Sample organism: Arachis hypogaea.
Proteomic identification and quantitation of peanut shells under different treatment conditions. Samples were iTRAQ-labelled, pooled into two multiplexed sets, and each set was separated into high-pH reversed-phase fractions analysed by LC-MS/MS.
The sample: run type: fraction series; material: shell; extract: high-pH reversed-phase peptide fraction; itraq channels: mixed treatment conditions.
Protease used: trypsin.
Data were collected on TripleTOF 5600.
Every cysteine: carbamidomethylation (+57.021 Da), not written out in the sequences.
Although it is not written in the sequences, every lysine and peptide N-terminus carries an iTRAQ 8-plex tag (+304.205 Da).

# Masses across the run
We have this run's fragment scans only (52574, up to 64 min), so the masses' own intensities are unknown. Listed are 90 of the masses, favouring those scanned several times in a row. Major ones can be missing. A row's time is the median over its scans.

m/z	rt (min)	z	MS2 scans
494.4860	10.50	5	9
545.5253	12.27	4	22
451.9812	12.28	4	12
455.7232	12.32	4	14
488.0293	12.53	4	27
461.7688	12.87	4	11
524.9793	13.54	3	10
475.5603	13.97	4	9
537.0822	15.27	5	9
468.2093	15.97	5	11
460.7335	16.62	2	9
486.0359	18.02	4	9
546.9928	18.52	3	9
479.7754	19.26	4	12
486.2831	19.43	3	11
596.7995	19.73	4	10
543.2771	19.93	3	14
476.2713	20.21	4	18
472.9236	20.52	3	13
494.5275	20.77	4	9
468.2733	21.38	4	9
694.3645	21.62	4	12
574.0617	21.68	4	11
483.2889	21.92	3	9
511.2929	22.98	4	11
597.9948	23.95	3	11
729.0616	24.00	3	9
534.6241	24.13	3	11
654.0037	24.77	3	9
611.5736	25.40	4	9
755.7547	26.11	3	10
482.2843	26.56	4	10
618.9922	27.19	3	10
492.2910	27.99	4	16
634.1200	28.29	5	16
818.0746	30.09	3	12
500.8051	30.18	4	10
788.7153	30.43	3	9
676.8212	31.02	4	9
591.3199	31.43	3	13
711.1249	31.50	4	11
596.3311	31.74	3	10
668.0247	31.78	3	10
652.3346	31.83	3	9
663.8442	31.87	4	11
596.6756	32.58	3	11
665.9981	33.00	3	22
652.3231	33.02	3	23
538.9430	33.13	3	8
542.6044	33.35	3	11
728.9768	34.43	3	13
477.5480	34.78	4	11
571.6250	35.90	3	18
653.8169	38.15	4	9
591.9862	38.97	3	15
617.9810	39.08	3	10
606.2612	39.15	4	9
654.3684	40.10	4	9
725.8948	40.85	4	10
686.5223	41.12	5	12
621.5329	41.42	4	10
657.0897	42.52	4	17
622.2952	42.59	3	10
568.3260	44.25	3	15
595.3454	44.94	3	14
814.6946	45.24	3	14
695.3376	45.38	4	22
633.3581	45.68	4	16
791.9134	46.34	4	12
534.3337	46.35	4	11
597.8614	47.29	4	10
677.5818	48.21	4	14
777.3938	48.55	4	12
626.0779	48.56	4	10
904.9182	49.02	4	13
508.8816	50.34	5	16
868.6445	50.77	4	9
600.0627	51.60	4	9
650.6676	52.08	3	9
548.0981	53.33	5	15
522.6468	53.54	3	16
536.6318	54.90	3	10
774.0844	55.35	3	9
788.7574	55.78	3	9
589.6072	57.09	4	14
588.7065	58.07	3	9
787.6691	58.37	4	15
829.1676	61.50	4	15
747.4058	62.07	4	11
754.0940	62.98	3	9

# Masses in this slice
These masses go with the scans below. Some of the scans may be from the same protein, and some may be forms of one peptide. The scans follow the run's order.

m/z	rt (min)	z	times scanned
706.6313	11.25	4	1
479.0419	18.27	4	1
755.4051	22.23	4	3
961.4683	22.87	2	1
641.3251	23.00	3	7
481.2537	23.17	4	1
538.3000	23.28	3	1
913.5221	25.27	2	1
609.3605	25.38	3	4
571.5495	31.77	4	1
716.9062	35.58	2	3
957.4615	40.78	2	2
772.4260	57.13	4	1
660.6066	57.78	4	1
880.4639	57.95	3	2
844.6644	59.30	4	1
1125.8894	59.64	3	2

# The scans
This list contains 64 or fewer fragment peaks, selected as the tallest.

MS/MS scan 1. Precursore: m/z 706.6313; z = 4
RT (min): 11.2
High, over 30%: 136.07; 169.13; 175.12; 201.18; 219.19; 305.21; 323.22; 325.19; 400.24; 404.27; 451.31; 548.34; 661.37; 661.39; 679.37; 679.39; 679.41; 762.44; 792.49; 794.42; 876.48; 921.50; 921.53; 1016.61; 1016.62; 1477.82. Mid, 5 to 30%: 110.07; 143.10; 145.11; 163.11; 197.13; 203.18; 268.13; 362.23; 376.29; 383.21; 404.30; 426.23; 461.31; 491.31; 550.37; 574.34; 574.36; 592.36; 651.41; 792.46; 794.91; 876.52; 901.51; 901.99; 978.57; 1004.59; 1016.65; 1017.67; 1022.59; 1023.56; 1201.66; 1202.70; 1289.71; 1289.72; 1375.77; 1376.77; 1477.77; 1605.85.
First choice: VSTSIETPVQTSSGEPSKPQR - near certain
Protein: UDP-sulfoquinovose synthase (SQD1, H9L6X4)
Marked peaks: b1 at 404.27, b4-18 at 661.39, b6 at 921.53, b5 at 792.49, b4 at 679.39, y12-18^2 at 794.42, y1 at 175.12, y6 at 1016.62, internal-PVQ at 325.19, b3 at 592.36, y10 at 1376.77, b2 at 491.31, y12 at 1605.85, y9 at 1289.71, b7 at 1022.59, y8 at 1202.70, y3-17 at 383.21, b3-18 at 574.34, a1 at 376.29, y11 at 1477.77, y12-17^2 at 794.91

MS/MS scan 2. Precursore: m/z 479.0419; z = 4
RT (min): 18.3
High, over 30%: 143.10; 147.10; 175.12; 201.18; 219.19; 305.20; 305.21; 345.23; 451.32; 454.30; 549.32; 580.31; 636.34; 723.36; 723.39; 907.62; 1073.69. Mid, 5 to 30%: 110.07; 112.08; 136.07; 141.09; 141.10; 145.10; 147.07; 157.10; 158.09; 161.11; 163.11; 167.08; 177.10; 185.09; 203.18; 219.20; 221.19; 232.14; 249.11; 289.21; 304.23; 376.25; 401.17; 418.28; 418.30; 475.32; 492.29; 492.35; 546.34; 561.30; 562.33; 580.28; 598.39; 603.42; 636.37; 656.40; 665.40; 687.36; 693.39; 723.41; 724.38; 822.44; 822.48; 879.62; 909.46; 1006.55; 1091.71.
First choice: IGKPSVSSGFLGR - near certain
Protein: Protein RETICULATA (Ahy_A04g019634, A0A445DGD2)
Marked peaks: b3 at 907.62, y5 at 549.32, y7 at 723.39, y6 at 636.34, y1 at 175.12, b5-18 at 1073.69, y3 at 345.23, b2 at 475.32, y2 at 232.14, a3 at 879.62, b1 at 418.30, y1-17 at 158.09, b5 at 1091.71, y10 at 1006.55, y9 at 909.46, y8 at 822.44, y4 at 492.29

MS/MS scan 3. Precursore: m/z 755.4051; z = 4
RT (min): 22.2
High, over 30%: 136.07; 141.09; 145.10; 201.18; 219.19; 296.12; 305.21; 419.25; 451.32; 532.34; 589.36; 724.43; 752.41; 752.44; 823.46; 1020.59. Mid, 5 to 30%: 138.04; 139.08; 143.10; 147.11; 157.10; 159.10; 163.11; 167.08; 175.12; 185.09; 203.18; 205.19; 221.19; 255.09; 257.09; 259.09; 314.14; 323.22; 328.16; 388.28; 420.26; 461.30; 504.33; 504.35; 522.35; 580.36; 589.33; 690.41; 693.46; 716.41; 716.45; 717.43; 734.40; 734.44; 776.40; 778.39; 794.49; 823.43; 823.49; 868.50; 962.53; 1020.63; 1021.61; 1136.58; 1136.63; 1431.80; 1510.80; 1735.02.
First choice: NIGYAPSEFPDAKPETLEK - near certain
Protein: Uncharacterized protein (Ahy_A01g004804, A0A445EXA4)
Marked peaks: b3 at 589.36, b1 at 419.25, b5 at 823.46, y1 at 451.32, immonium Y at 136.07, b4 at 752.41, internal-PSE-18 at 296.12, b2 at 532.34, y6 at 1020.59, y10^2 at 868.50, internal-PSE at 314.14, b4-18 at 734.40, y4 at 794.49, a2 at 504.35, b8 at 1136.58, y2 at 580.36

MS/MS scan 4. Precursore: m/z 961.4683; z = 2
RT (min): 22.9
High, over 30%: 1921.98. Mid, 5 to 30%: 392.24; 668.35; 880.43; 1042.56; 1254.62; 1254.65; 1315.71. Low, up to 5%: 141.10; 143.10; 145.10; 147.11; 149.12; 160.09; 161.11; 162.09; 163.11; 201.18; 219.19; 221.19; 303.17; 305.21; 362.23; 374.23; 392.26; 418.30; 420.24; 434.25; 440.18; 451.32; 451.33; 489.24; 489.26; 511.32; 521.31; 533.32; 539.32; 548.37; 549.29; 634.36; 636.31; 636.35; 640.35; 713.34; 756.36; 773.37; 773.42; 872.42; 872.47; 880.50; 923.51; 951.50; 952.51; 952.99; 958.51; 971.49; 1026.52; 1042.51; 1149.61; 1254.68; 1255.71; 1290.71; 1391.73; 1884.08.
First choice: SFEPDAVVHFGEQR - near certain
Protein: UDP-sulfoquinovose synthase (SQD1, H9L6X4)
Marked peaks: b3 at 668.35, y9 at 1042.56, y11 at 1254.62, b5 at 880.43, b1 at 392.24, p-17^2 at 952.99, intact tag at 305.21, y6 at 773.37, y2 at 303.17, a3 at 640.35, b8 at 1149.61, y4 at 489.24, a2 at 511.32, y5 at 636.31, b2-18 at 521.31, y6-17 at 756.36, y8 at 971.49, b2 at 539.32, y7 at 872.42

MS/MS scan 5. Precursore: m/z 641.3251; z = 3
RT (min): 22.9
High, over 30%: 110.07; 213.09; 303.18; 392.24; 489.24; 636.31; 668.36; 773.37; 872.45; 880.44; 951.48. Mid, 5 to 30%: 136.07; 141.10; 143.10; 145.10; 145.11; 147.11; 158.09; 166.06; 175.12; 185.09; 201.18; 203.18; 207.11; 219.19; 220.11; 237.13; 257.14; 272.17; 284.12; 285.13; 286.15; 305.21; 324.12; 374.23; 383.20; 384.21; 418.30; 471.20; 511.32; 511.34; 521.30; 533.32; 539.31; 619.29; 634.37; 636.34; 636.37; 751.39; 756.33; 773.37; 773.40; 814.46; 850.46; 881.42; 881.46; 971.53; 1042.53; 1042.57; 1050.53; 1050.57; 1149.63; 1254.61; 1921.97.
Same neutral mass as scan 4, at another charge and at about the same time. Recurring here: that scan's b3, b5, b8, y2, y4, y5, y6 and y11.
First choice: SFEPDAVVHFGEQR - near certain
Protein: UDP-sulfoquinovose synthase (SQD1, H9L6X4)
Marked peaks: b3 at 668.36, y5 at 636.31, immonium H at 110.07, b5 at 880.44, b6 at 951.48, y2 at 303.18, y7 at 872.45, y4 at 489.24, internal-PD at 213.09, b1 at 392.24, b2 at 539.31, y1 at 175.12, internal-HF-28 at 257.14, internal-HF at 285.13, internal-PDA at 284.12, y6 at 773.37, b7 at 1050.53, y2-17 at 286.15, a2 at 511.32, internal-VH at 237.13, internal-HFGE at 471.20, y5-17 at 619.29, b2-18 at 521.30, p at 1921.97, y1-17 at 158.09, y6-17 at 756.33, internal-VHF at 384.21, b8 at 1149.63, y9 at 1042.53, y11 at 1254.61

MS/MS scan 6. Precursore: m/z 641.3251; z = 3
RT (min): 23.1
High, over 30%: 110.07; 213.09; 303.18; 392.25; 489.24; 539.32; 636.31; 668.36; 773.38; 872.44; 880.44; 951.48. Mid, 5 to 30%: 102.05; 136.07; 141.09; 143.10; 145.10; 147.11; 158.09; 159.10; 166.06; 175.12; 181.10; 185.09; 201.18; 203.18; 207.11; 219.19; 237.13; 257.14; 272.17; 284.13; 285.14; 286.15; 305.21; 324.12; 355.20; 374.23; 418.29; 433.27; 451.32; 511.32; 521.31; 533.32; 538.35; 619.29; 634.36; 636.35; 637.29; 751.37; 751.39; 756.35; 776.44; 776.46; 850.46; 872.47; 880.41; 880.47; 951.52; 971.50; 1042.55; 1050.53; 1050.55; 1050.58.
The same precursor as scan 5 and at about the same time. Recurring here: scan 5's b7, y1, y2, y4, y5, y6, y7 and y9.
First choice: SFEPDAVVHFGEQR - near certain
Protein: UDP-sulfoquinovose synthase (SQD1, H9L6X4)
Marked peaks: b3 at 668.36, y6 at 773.38, y5 at 636.31, immonium H at 110.07, b5 at 880.44, b6 at 951.48, y4 at 489.24, internal-PD at 213.09, y7 at 872.44, b1 at 392.25, y2 at 303.18, b2 at 539.32, y1 at 175.12, internal-PDA at 284.13, internal-HF at 285.14, internal-HF-28 at 257.14, internal-VH at 237.13, a2 at 511.32, y2-17 at 286.15, y6-17 at 756.35, b2-18 at 521.31, b7 at 1050.55, y8 at 971.50, y9 at 1042.55, y5-17 at 619.29, y1-17 at 158.09

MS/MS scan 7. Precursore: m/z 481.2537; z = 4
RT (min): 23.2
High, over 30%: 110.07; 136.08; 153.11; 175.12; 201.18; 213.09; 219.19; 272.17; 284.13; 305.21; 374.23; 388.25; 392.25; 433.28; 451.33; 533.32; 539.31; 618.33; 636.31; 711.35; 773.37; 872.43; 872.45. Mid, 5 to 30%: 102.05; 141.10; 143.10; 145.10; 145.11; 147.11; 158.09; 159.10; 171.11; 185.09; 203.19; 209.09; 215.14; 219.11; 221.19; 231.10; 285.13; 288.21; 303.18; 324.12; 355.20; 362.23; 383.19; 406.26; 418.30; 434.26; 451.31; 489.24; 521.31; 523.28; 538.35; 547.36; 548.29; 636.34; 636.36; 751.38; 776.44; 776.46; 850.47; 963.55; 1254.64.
The same neutral mass as scan 5, in a different charge state and at about the same time. Recurring here: that scan's b2, y1, y2, y4, y5, y6, y7 and y11.
First choice: SFEPDAVVHFGEQR - near certain
Protein: UDP-sulfoquinovose synthase (SQD1, H9L6X4)
Marked peaks: immonium H at 110.07, y6 at 773.37, b1 at 392.25, y5 at 636.31, internal-PDA at 284.13, y1 at 175.12, b2 at 539.31, intact tag at 305.21, y7 at 872.43, y2 at 303.18, y4 at 489.24, immonium E at 102.05, y11 at 1254.64, y1-17 at 158.09, b2-18 at 521.31

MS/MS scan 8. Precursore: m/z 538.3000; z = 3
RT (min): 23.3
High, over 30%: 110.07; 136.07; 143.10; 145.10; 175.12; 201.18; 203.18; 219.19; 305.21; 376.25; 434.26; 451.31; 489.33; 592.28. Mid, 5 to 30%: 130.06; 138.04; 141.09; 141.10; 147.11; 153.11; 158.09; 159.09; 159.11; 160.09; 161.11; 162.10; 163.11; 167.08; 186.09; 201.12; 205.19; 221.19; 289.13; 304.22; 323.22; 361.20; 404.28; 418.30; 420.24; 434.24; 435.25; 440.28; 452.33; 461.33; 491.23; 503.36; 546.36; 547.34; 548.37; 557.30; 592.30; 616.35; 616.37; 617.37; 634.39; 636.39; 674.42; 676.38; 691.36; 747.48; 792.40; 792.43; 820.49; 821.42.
First choice: AIGQFTVTANMR - near certain
Protein: ATP phosphoribosyltransferase (Ahy_B04g069254, A0A444ZC22)
Marked peaks: b1 at 376.25, b2 at 489.33, intact tag at 305.21, y5 at 592.28, y1 at 175.12, b4 at 674.42, y6 at 691.36, b3 at 546.36, y7 at 792.40, y1-17 at 158.09, y2-17 at 289.13, a2 at 461.33, y4 at 491.23

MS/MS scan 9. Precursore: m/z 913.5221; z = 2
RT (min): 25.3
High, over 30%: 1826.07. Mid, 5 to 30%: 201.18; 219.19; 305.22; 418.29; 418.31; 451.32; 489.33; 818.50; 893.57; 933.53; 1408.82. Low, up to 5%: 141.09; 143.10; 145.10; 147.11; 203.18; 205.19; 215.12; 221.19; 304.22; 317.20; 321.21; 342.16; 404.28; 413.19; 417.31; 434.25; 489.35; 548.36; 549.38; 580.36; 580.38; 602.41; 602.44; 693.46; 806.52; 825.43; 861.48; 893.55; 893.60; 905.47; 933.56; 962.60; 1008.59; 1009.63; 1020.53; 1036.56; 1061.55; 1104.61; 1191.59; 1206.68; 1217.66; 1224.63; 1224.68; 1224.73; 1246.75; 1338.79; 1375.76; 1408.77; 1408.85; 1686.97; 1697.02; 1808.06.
First choice: IALTDN(deam)SIIEK - near certain
Protein: 60S ribosomal protein (Ahy_B05g074249, A0A444YYB3)
Marked peaks: p at 1826.07, b1 at 418.29, y1 at 451.32, b2 at 489.33, b6 at 933.53, b5 at 818.50, y5 at 893.57, y2 at 580.36, y10 at 1408.77, y6 at 1008.59, b3 at 602.41, y8 at 1224.68, b10 at 1375.76, y4 at 806.52, b7 at 1020.53

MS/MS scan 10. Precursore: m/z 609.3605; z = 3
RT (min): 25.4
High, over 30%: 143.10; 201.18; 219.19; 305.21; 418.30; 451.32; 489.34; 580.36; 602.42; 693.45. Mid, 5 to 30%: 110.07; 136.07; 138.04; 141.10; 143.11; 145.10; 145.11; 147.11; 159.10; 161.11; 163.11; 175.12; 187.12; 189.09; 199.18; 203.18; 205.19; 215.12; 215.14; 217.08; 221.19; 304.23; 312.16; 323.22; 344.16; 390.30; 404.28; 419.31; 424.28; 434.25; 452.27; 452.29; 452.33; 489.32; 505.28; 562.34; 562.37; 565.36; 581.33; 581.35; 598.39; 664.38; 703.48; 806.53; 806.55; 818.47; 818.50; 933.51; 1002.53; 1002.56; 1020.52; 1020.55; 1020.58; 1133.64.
Same neutral mass as scan 9, in a different charge state and at about the same time. Shared peaks include that scan's b1, b2, b3, b5, b7, y1, y2 and y4.
First choice: IALTDN(deam)SIIEK - near certain
Protein: 60S ribosomal protein (Ahy_B05g074249, A0A444YYB3)
Marked peaks: b1 at 418.30, b2 at 489.34, y1 at 451.32, y2 at 580.36, y3 at 693.45, intact tag at 305.21, b3 at 602.42, b7-18 at 1002.53, b5 at 818.50, y2-18 at 562.34, a1 at 390.30, b8 at 1133.64, b7 at 1020.55, b4 at 703.48, b6 at 933.51, y4 at 806.53

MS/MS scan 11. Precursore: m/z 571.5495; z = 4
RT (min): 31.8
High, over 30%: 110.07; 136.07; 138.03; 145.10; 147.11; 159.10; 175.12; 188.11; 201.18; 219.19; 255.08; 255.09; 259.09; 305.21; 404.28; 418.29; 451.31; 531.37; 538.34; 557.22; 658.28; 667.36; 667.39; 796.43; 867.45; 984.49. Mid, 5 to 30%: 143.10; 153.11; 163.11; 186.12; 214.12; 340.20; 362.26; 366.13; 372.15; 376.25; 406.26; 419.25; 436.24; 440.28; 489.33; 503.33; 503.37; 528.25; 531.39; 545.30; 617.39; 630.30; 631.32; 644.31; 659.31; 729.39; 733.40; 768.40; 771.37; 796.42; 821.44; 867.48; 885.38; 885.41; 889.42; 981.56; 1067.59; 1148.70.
First choice: MSEGVSCKEESK - long shot or LSFADVMQFADFGPK selected as M+2 - long shot
More than one peptide fits the precursor and some of the fragments.
Marked peaks (first sequence): y1 at 451.31, intact tag at 305.21, y2 at 538.34, y4 at 796.43, y3 at 667.39, y7-18^2 at 729.39

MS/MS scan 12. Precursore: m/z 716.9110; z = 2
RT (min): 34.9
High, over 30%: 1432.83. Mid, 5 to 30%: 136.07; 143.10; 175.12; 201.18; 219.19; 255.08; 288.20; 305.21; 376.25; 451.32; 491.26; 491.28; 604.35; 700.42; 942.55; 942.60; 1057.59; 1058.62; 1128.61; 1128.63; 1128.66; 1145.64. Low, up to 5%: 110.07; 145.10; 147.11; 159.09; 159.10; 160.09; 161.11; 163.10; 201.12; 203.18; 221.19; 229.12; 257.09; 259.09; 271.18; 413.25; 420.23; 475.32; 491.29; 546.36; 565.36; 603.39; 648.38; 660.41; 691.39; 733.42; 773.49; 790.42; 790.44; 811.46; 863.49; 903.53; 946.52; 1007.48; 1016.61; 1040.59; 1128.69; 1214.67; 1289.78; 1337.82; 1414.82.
First choice: ADIEGLIEIR - near certain
Protein: Enoyl reductase (ER) domain-containing protein (Ahy_B08g092495, A0A444Y427)
Marked peaks: p at 1432.83, y2 at 288.20, y1 at 175.12, b2 at 491.28, y8 at 942.55, b1 at 376.25, intact tag at 305.21, b8 at 1145.64, y6 at 700.42, b3 at 604.35, y9 at 1057.59, b5 at 790.42, y7-18 at 811.46, y2-17 at 271.18, b7 at 1016.61

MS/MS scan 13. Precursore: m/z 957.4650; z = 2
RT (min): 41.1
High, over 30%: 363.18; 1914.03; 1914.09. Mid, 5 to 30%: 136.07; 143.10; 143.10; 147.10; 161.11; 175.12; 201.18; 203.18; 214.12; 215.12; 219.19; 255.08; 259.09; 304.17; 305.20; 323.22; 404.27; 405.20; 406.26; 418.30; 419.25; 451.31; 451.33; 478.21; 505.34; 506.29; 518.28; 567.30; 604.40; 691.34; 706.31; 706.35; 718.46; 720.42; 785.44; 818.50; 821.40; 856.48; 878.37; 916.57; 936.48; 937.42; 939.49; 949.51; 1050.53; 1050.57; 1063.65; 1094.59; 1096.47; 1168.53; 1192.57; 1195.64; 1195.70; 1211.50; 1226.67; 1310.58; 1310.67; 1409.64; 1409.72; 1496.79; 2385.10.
First choice: TVVVDFAGDLDDGMR - near certain
Protein: Very-long-chain 3-oxoacyl-CoA reductase (Ahy_B10g101737, A0A444X096)
Marked peaks: y3 at 363.18, y4 at 478.21, b1 at 406.26, y1 at 175.12, y10 at 1096.47, y12 at 1310.58, b3 at 604.40, y6 at 706.31, y11 at 1211.50, b2 at 505.34, b5 at 818.50, y13 at 1409.64, y8 at 878.37

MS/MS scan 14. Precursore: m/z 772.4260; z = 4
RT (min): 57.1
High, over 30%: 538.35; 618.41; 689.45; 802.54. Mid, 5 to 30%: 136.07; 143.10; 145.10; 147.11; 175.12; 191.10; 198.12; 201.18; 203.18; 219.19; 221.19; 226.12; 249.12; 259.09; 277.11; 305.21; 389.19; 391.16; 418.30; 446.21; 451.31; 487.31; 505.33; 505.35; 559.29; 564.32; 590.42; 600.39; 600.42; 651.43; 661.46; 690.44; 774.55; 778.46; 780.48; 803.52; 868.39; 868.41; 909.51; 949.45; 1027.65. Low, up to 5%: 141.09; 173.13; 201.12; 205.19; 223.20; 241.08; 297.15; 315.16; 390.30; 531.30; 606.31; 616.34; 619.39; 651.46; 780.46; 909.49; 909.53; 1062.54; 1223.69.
First choice: LSLAIPQYGIFENINSLEELSK - near certain
Protein: ATP phosphoribosyltransferase (Ahy_B04g069254, A0A444ZC22)
Marked peaks: b4 at 689.45, b5 at 802.54, y2 at 538.35, b3 at 618.41, internal-PQ at 226.12, b1 at 418.30, y1 at 451.31, b2 at 505.33, internal-PQYG at 446.21, b2-18 at 487.31, b3-18 at 600.39, internal-PQYGI at 559.29, immonium Y at 136.07, y4 at 780.48, internal-EE at 259.09, y3 at 651.43, a3 at 590.42, internal-PQY at 389.19, b7 at 1027.65, internal-FEN at 391.16, y5 at 909.51, internal-INS-18 at 297.15, a1 at 390.30, y8 at 1223.69, internal-INS at 315.16, internal-EE-18 at 241.08

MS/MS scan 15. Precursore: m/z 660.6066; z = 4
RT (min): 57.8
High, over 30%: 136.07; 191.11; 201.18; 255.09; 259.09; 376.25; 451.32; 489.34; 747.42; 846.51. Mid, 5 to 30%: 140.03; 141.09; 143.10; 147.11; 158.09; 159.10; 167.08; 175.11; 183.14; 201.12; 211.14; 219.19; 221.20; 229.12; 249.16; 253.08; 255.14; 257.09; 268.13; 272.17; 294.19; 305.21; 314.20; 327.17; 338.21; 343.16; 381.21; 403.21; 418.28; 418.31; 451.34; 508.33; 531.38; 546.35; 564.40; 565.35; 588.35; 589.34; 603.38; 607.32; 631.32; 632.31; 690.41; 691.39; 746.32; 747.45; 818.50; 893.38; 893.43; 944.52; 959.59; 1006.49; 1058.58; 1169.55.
First choice: AIGGSGVLISPLTYIFDEETPR - near certain
Protein: ATP phosphoribosyltransferase (Ahy_B04g069254, A0A444ZC22)
Marked peaks: b1 at 376.25, b7 at 846.51, b6 at 747.42, immonium Y at 136.07, b2 at 489.34, b8 at 959.59, y2 at 272.17, b5 at 690.41, intact tag at 305.21, y6 at 746.32, b4 at 603.38, y7 at 893.38, y9 at 1169.55, a7 at 818.50, y1-17 at 158.09, b3 at 546.35, y8 at 1006.49, y5 at 631.32

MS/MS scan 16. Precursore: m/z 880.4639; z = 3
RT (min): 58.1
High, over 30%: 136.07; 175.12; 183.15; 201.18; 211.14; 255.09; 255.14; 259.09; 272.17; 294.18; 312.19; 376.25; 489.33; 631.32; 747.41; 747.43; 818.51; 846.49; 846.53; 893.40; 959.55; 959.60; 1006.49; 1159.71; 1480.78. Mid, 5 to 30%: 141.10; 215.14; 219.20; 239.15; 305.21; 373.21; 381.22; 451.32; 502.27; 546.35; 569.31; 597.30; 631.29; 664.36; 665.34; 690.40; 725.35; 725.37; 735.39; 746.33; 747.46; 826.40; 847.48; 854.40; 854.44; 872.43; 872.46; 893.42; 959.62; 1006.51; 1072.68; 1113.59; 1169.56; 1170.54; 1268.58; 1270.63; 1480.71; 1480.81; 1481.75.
Same neutral mass as scan 15, in a different charge state and at about the same time. The peaks in common include scan 15's b6, b8, y2, y5, y6, y7, y8 and y9.
First choice: AIGGSGVLISPLTYIFDEETPR - near certain
Protein: ATP phosphoribosyltransferase (Ahy_B04g069254, A0A444ZC22)
Marked peaks: b1 at 376.25, b7 at 846.49, b8 at 959.60, b6 at 747.43, y5 at 631.32, y7 at 893.40, b2 at 489.33, y1 at 175.12, internal-PL-28 at 183.15, internal-PLT-18 at 294.18, y2 at 272.17, immonium Y at 136.07, a7 at 818.51, b10 at 1159.71, y2-17 at 255.14, y8 at 1006.49, internal-EE at 259.09, internal-PL at 211.14, internal-PLT at 312.19, y9 at 1169.56, y6 at 746.33, b9 at 1072.68, y12 at 1480.71, internal-LT at 215.14, b3 at 546.35, y4 at 502.27, b5 at 690.40

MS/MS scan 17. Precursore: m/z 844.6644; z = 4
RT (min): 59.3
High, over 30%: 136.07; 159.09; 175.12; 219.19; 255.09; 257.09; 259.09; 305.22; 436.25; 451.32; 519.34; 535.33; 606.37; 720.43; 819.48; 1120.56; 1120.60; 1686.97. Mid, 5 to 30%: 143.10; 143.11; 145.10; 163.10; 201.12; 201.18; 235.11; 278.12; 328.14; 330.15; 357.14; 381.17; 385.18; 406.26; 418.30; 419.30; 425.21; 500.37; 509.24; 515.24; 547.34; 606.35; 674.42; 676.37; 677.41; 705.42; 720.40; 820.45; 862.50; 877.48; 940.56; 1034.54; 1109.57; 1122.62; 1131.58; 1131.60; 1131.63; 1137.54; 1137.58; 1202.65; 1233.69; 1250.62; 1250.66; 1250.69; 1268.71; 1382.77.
First choice: MVAVDSDDLWYAYNLIAPGDSVMAVTVR - very likely
Protein: Protein pelota homolog (Ahy_A09g043953, A0A445BJB4)
Marked peaks: immonium W at 159.09, immonium Y at 136.07, b1 at 436.25, y1 at 175.12, b2 at 535.33, b9 at 1250.62, y10 at 1034.54, b5 at 820.45, b3 at 606.35, y6 at 676.37, b8 at 1137.54, b4 at 705.42, internal-PGDS at 357.14, y11 at 1131.58, y8 at 862.50

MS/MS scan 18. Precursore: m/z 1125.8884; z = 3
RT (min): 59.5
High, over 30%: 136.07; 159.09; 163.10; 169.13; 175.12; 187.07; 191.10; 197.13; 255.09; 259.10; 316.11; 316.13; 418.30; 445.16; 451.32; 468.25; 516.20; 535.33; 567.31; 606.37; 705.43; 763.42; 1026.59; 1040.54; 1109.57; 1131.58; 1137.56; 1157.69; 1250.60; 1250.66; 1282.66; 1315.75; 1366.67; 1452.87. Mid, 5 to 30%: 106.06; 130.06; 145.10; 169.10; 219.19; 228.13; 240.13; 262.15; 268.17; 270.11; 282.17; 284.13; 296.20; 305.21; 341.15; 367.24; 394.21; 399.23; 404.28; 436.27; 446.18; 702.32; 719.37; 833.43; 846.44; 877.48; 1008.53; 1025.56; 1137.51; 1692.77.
Same neutral mass as scan 17, in a different charge state and at about the same time. Recurring here: scan 17's b2, b8, b9, y1 and y11.
First choice: MVAVDSDDLWYAYNLIAPGDSVMAVTVR - toss-up
Protein: Protein pelota homolog (Ahy_A09g043953, A0A445BJB4), if the peptide is right
Marked peaks: immonium W at 159.09, y11 at 1131.58, b8 at 1137.56, y1 at 175.12, immonium Y at 136.07, b4 at 705.43, b9 at 1250.60, b2 at 535.33, y15-17^2 at 763.42, b3 at 606.37, internal-PGD at 270.11

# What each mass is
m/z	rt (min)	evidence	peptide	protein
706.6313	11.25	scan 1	VSTSIETPVQTSSGEPSKPQR	SQD1
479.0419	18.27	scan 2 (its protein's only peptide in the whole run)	IGKPSVSSGFLGR	Protein RETICULATA (A0A445DGD2) (rests on one peptide)
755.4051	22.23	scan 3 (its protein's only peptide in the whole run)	NIGYAPSEFPDAKPETLEK	Uncharacterized protein (A0A445EXA4) (rests on one peptide)
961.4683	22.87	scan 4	SFEPDAVVHFGEQR	SQD1
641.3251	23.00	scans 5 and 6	SFEPDAVVHFGEQR	SQD1
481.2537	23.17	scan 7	SFEPDAVVHFGEQR	SQD1
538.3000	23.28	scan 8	AIGQFTVTANMR	ATP phosphoribosyltransferase (A0A444ZC22)
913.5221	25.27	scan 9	IALTDN(deam)SIIEK	60S ribosomal protein (A0A444YYB3)
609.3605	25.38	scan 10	IALTDN(deam)SIIEK	60S ribosomal protein (A0A444YYB3)
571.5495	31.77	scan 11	MSEGVSCKEESK (only a guess)	-
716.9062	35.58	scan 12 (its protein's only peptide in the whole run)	ADIEGLIEIR	Enoyl reductase (ER) domain-containing protein (A0A444Y427) (rests on one peptide)
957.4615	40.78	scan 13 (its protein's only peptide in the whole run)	TVVVDFAGDLDDGMR	Very-long-chain 3-oxoacyl-CoA reductase (A0A444X096) (rests on one peptide)
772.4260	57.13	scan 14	LSLAIPQYGIFENINSLEELSK	ATP phosphoribosyltransferase (A0A444ZC22)
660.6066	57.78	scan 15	AIGGSGVLISPLTYIFDEETPR	ATP phosphoribosyltransferase (A0A444ZC22)
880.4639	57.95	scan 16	AIGGSGVLISPLTYIFDEETPR	ATP phosphoribosyltransferase (A0A444ZC22)
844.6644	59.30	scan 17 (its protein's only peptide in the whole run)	MVAVDSDDLWYAYNLIAPGDSVMAVTVR	Protein pelota homolog (A0A445BJB4) (rests on one peptide)
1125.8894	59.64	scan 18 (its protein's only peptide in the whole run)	MVAVDSDDLWYAYNLIAPGDSVMAVTVR (uncertain)	Protein pelota homolog (A0A445BJB4), if the peptide is right (rests on one peptide)

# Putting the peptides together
- Scans 1, 4, 5, 6 and 7: 2 peptides of UDP-sulfoquinovose synthase (SQD1, H9L6X4). These scans cover residues 65-85 and 170-183 of its 476 residues.
- Scans 8, 14, 15 and 16: 3 peptides of ATP phosphoribosyltransferase (Ahy_B04g069254, A0A444ZC22). These scans cover residues 159-180, 293-304 and 365-386 of its 396 residues.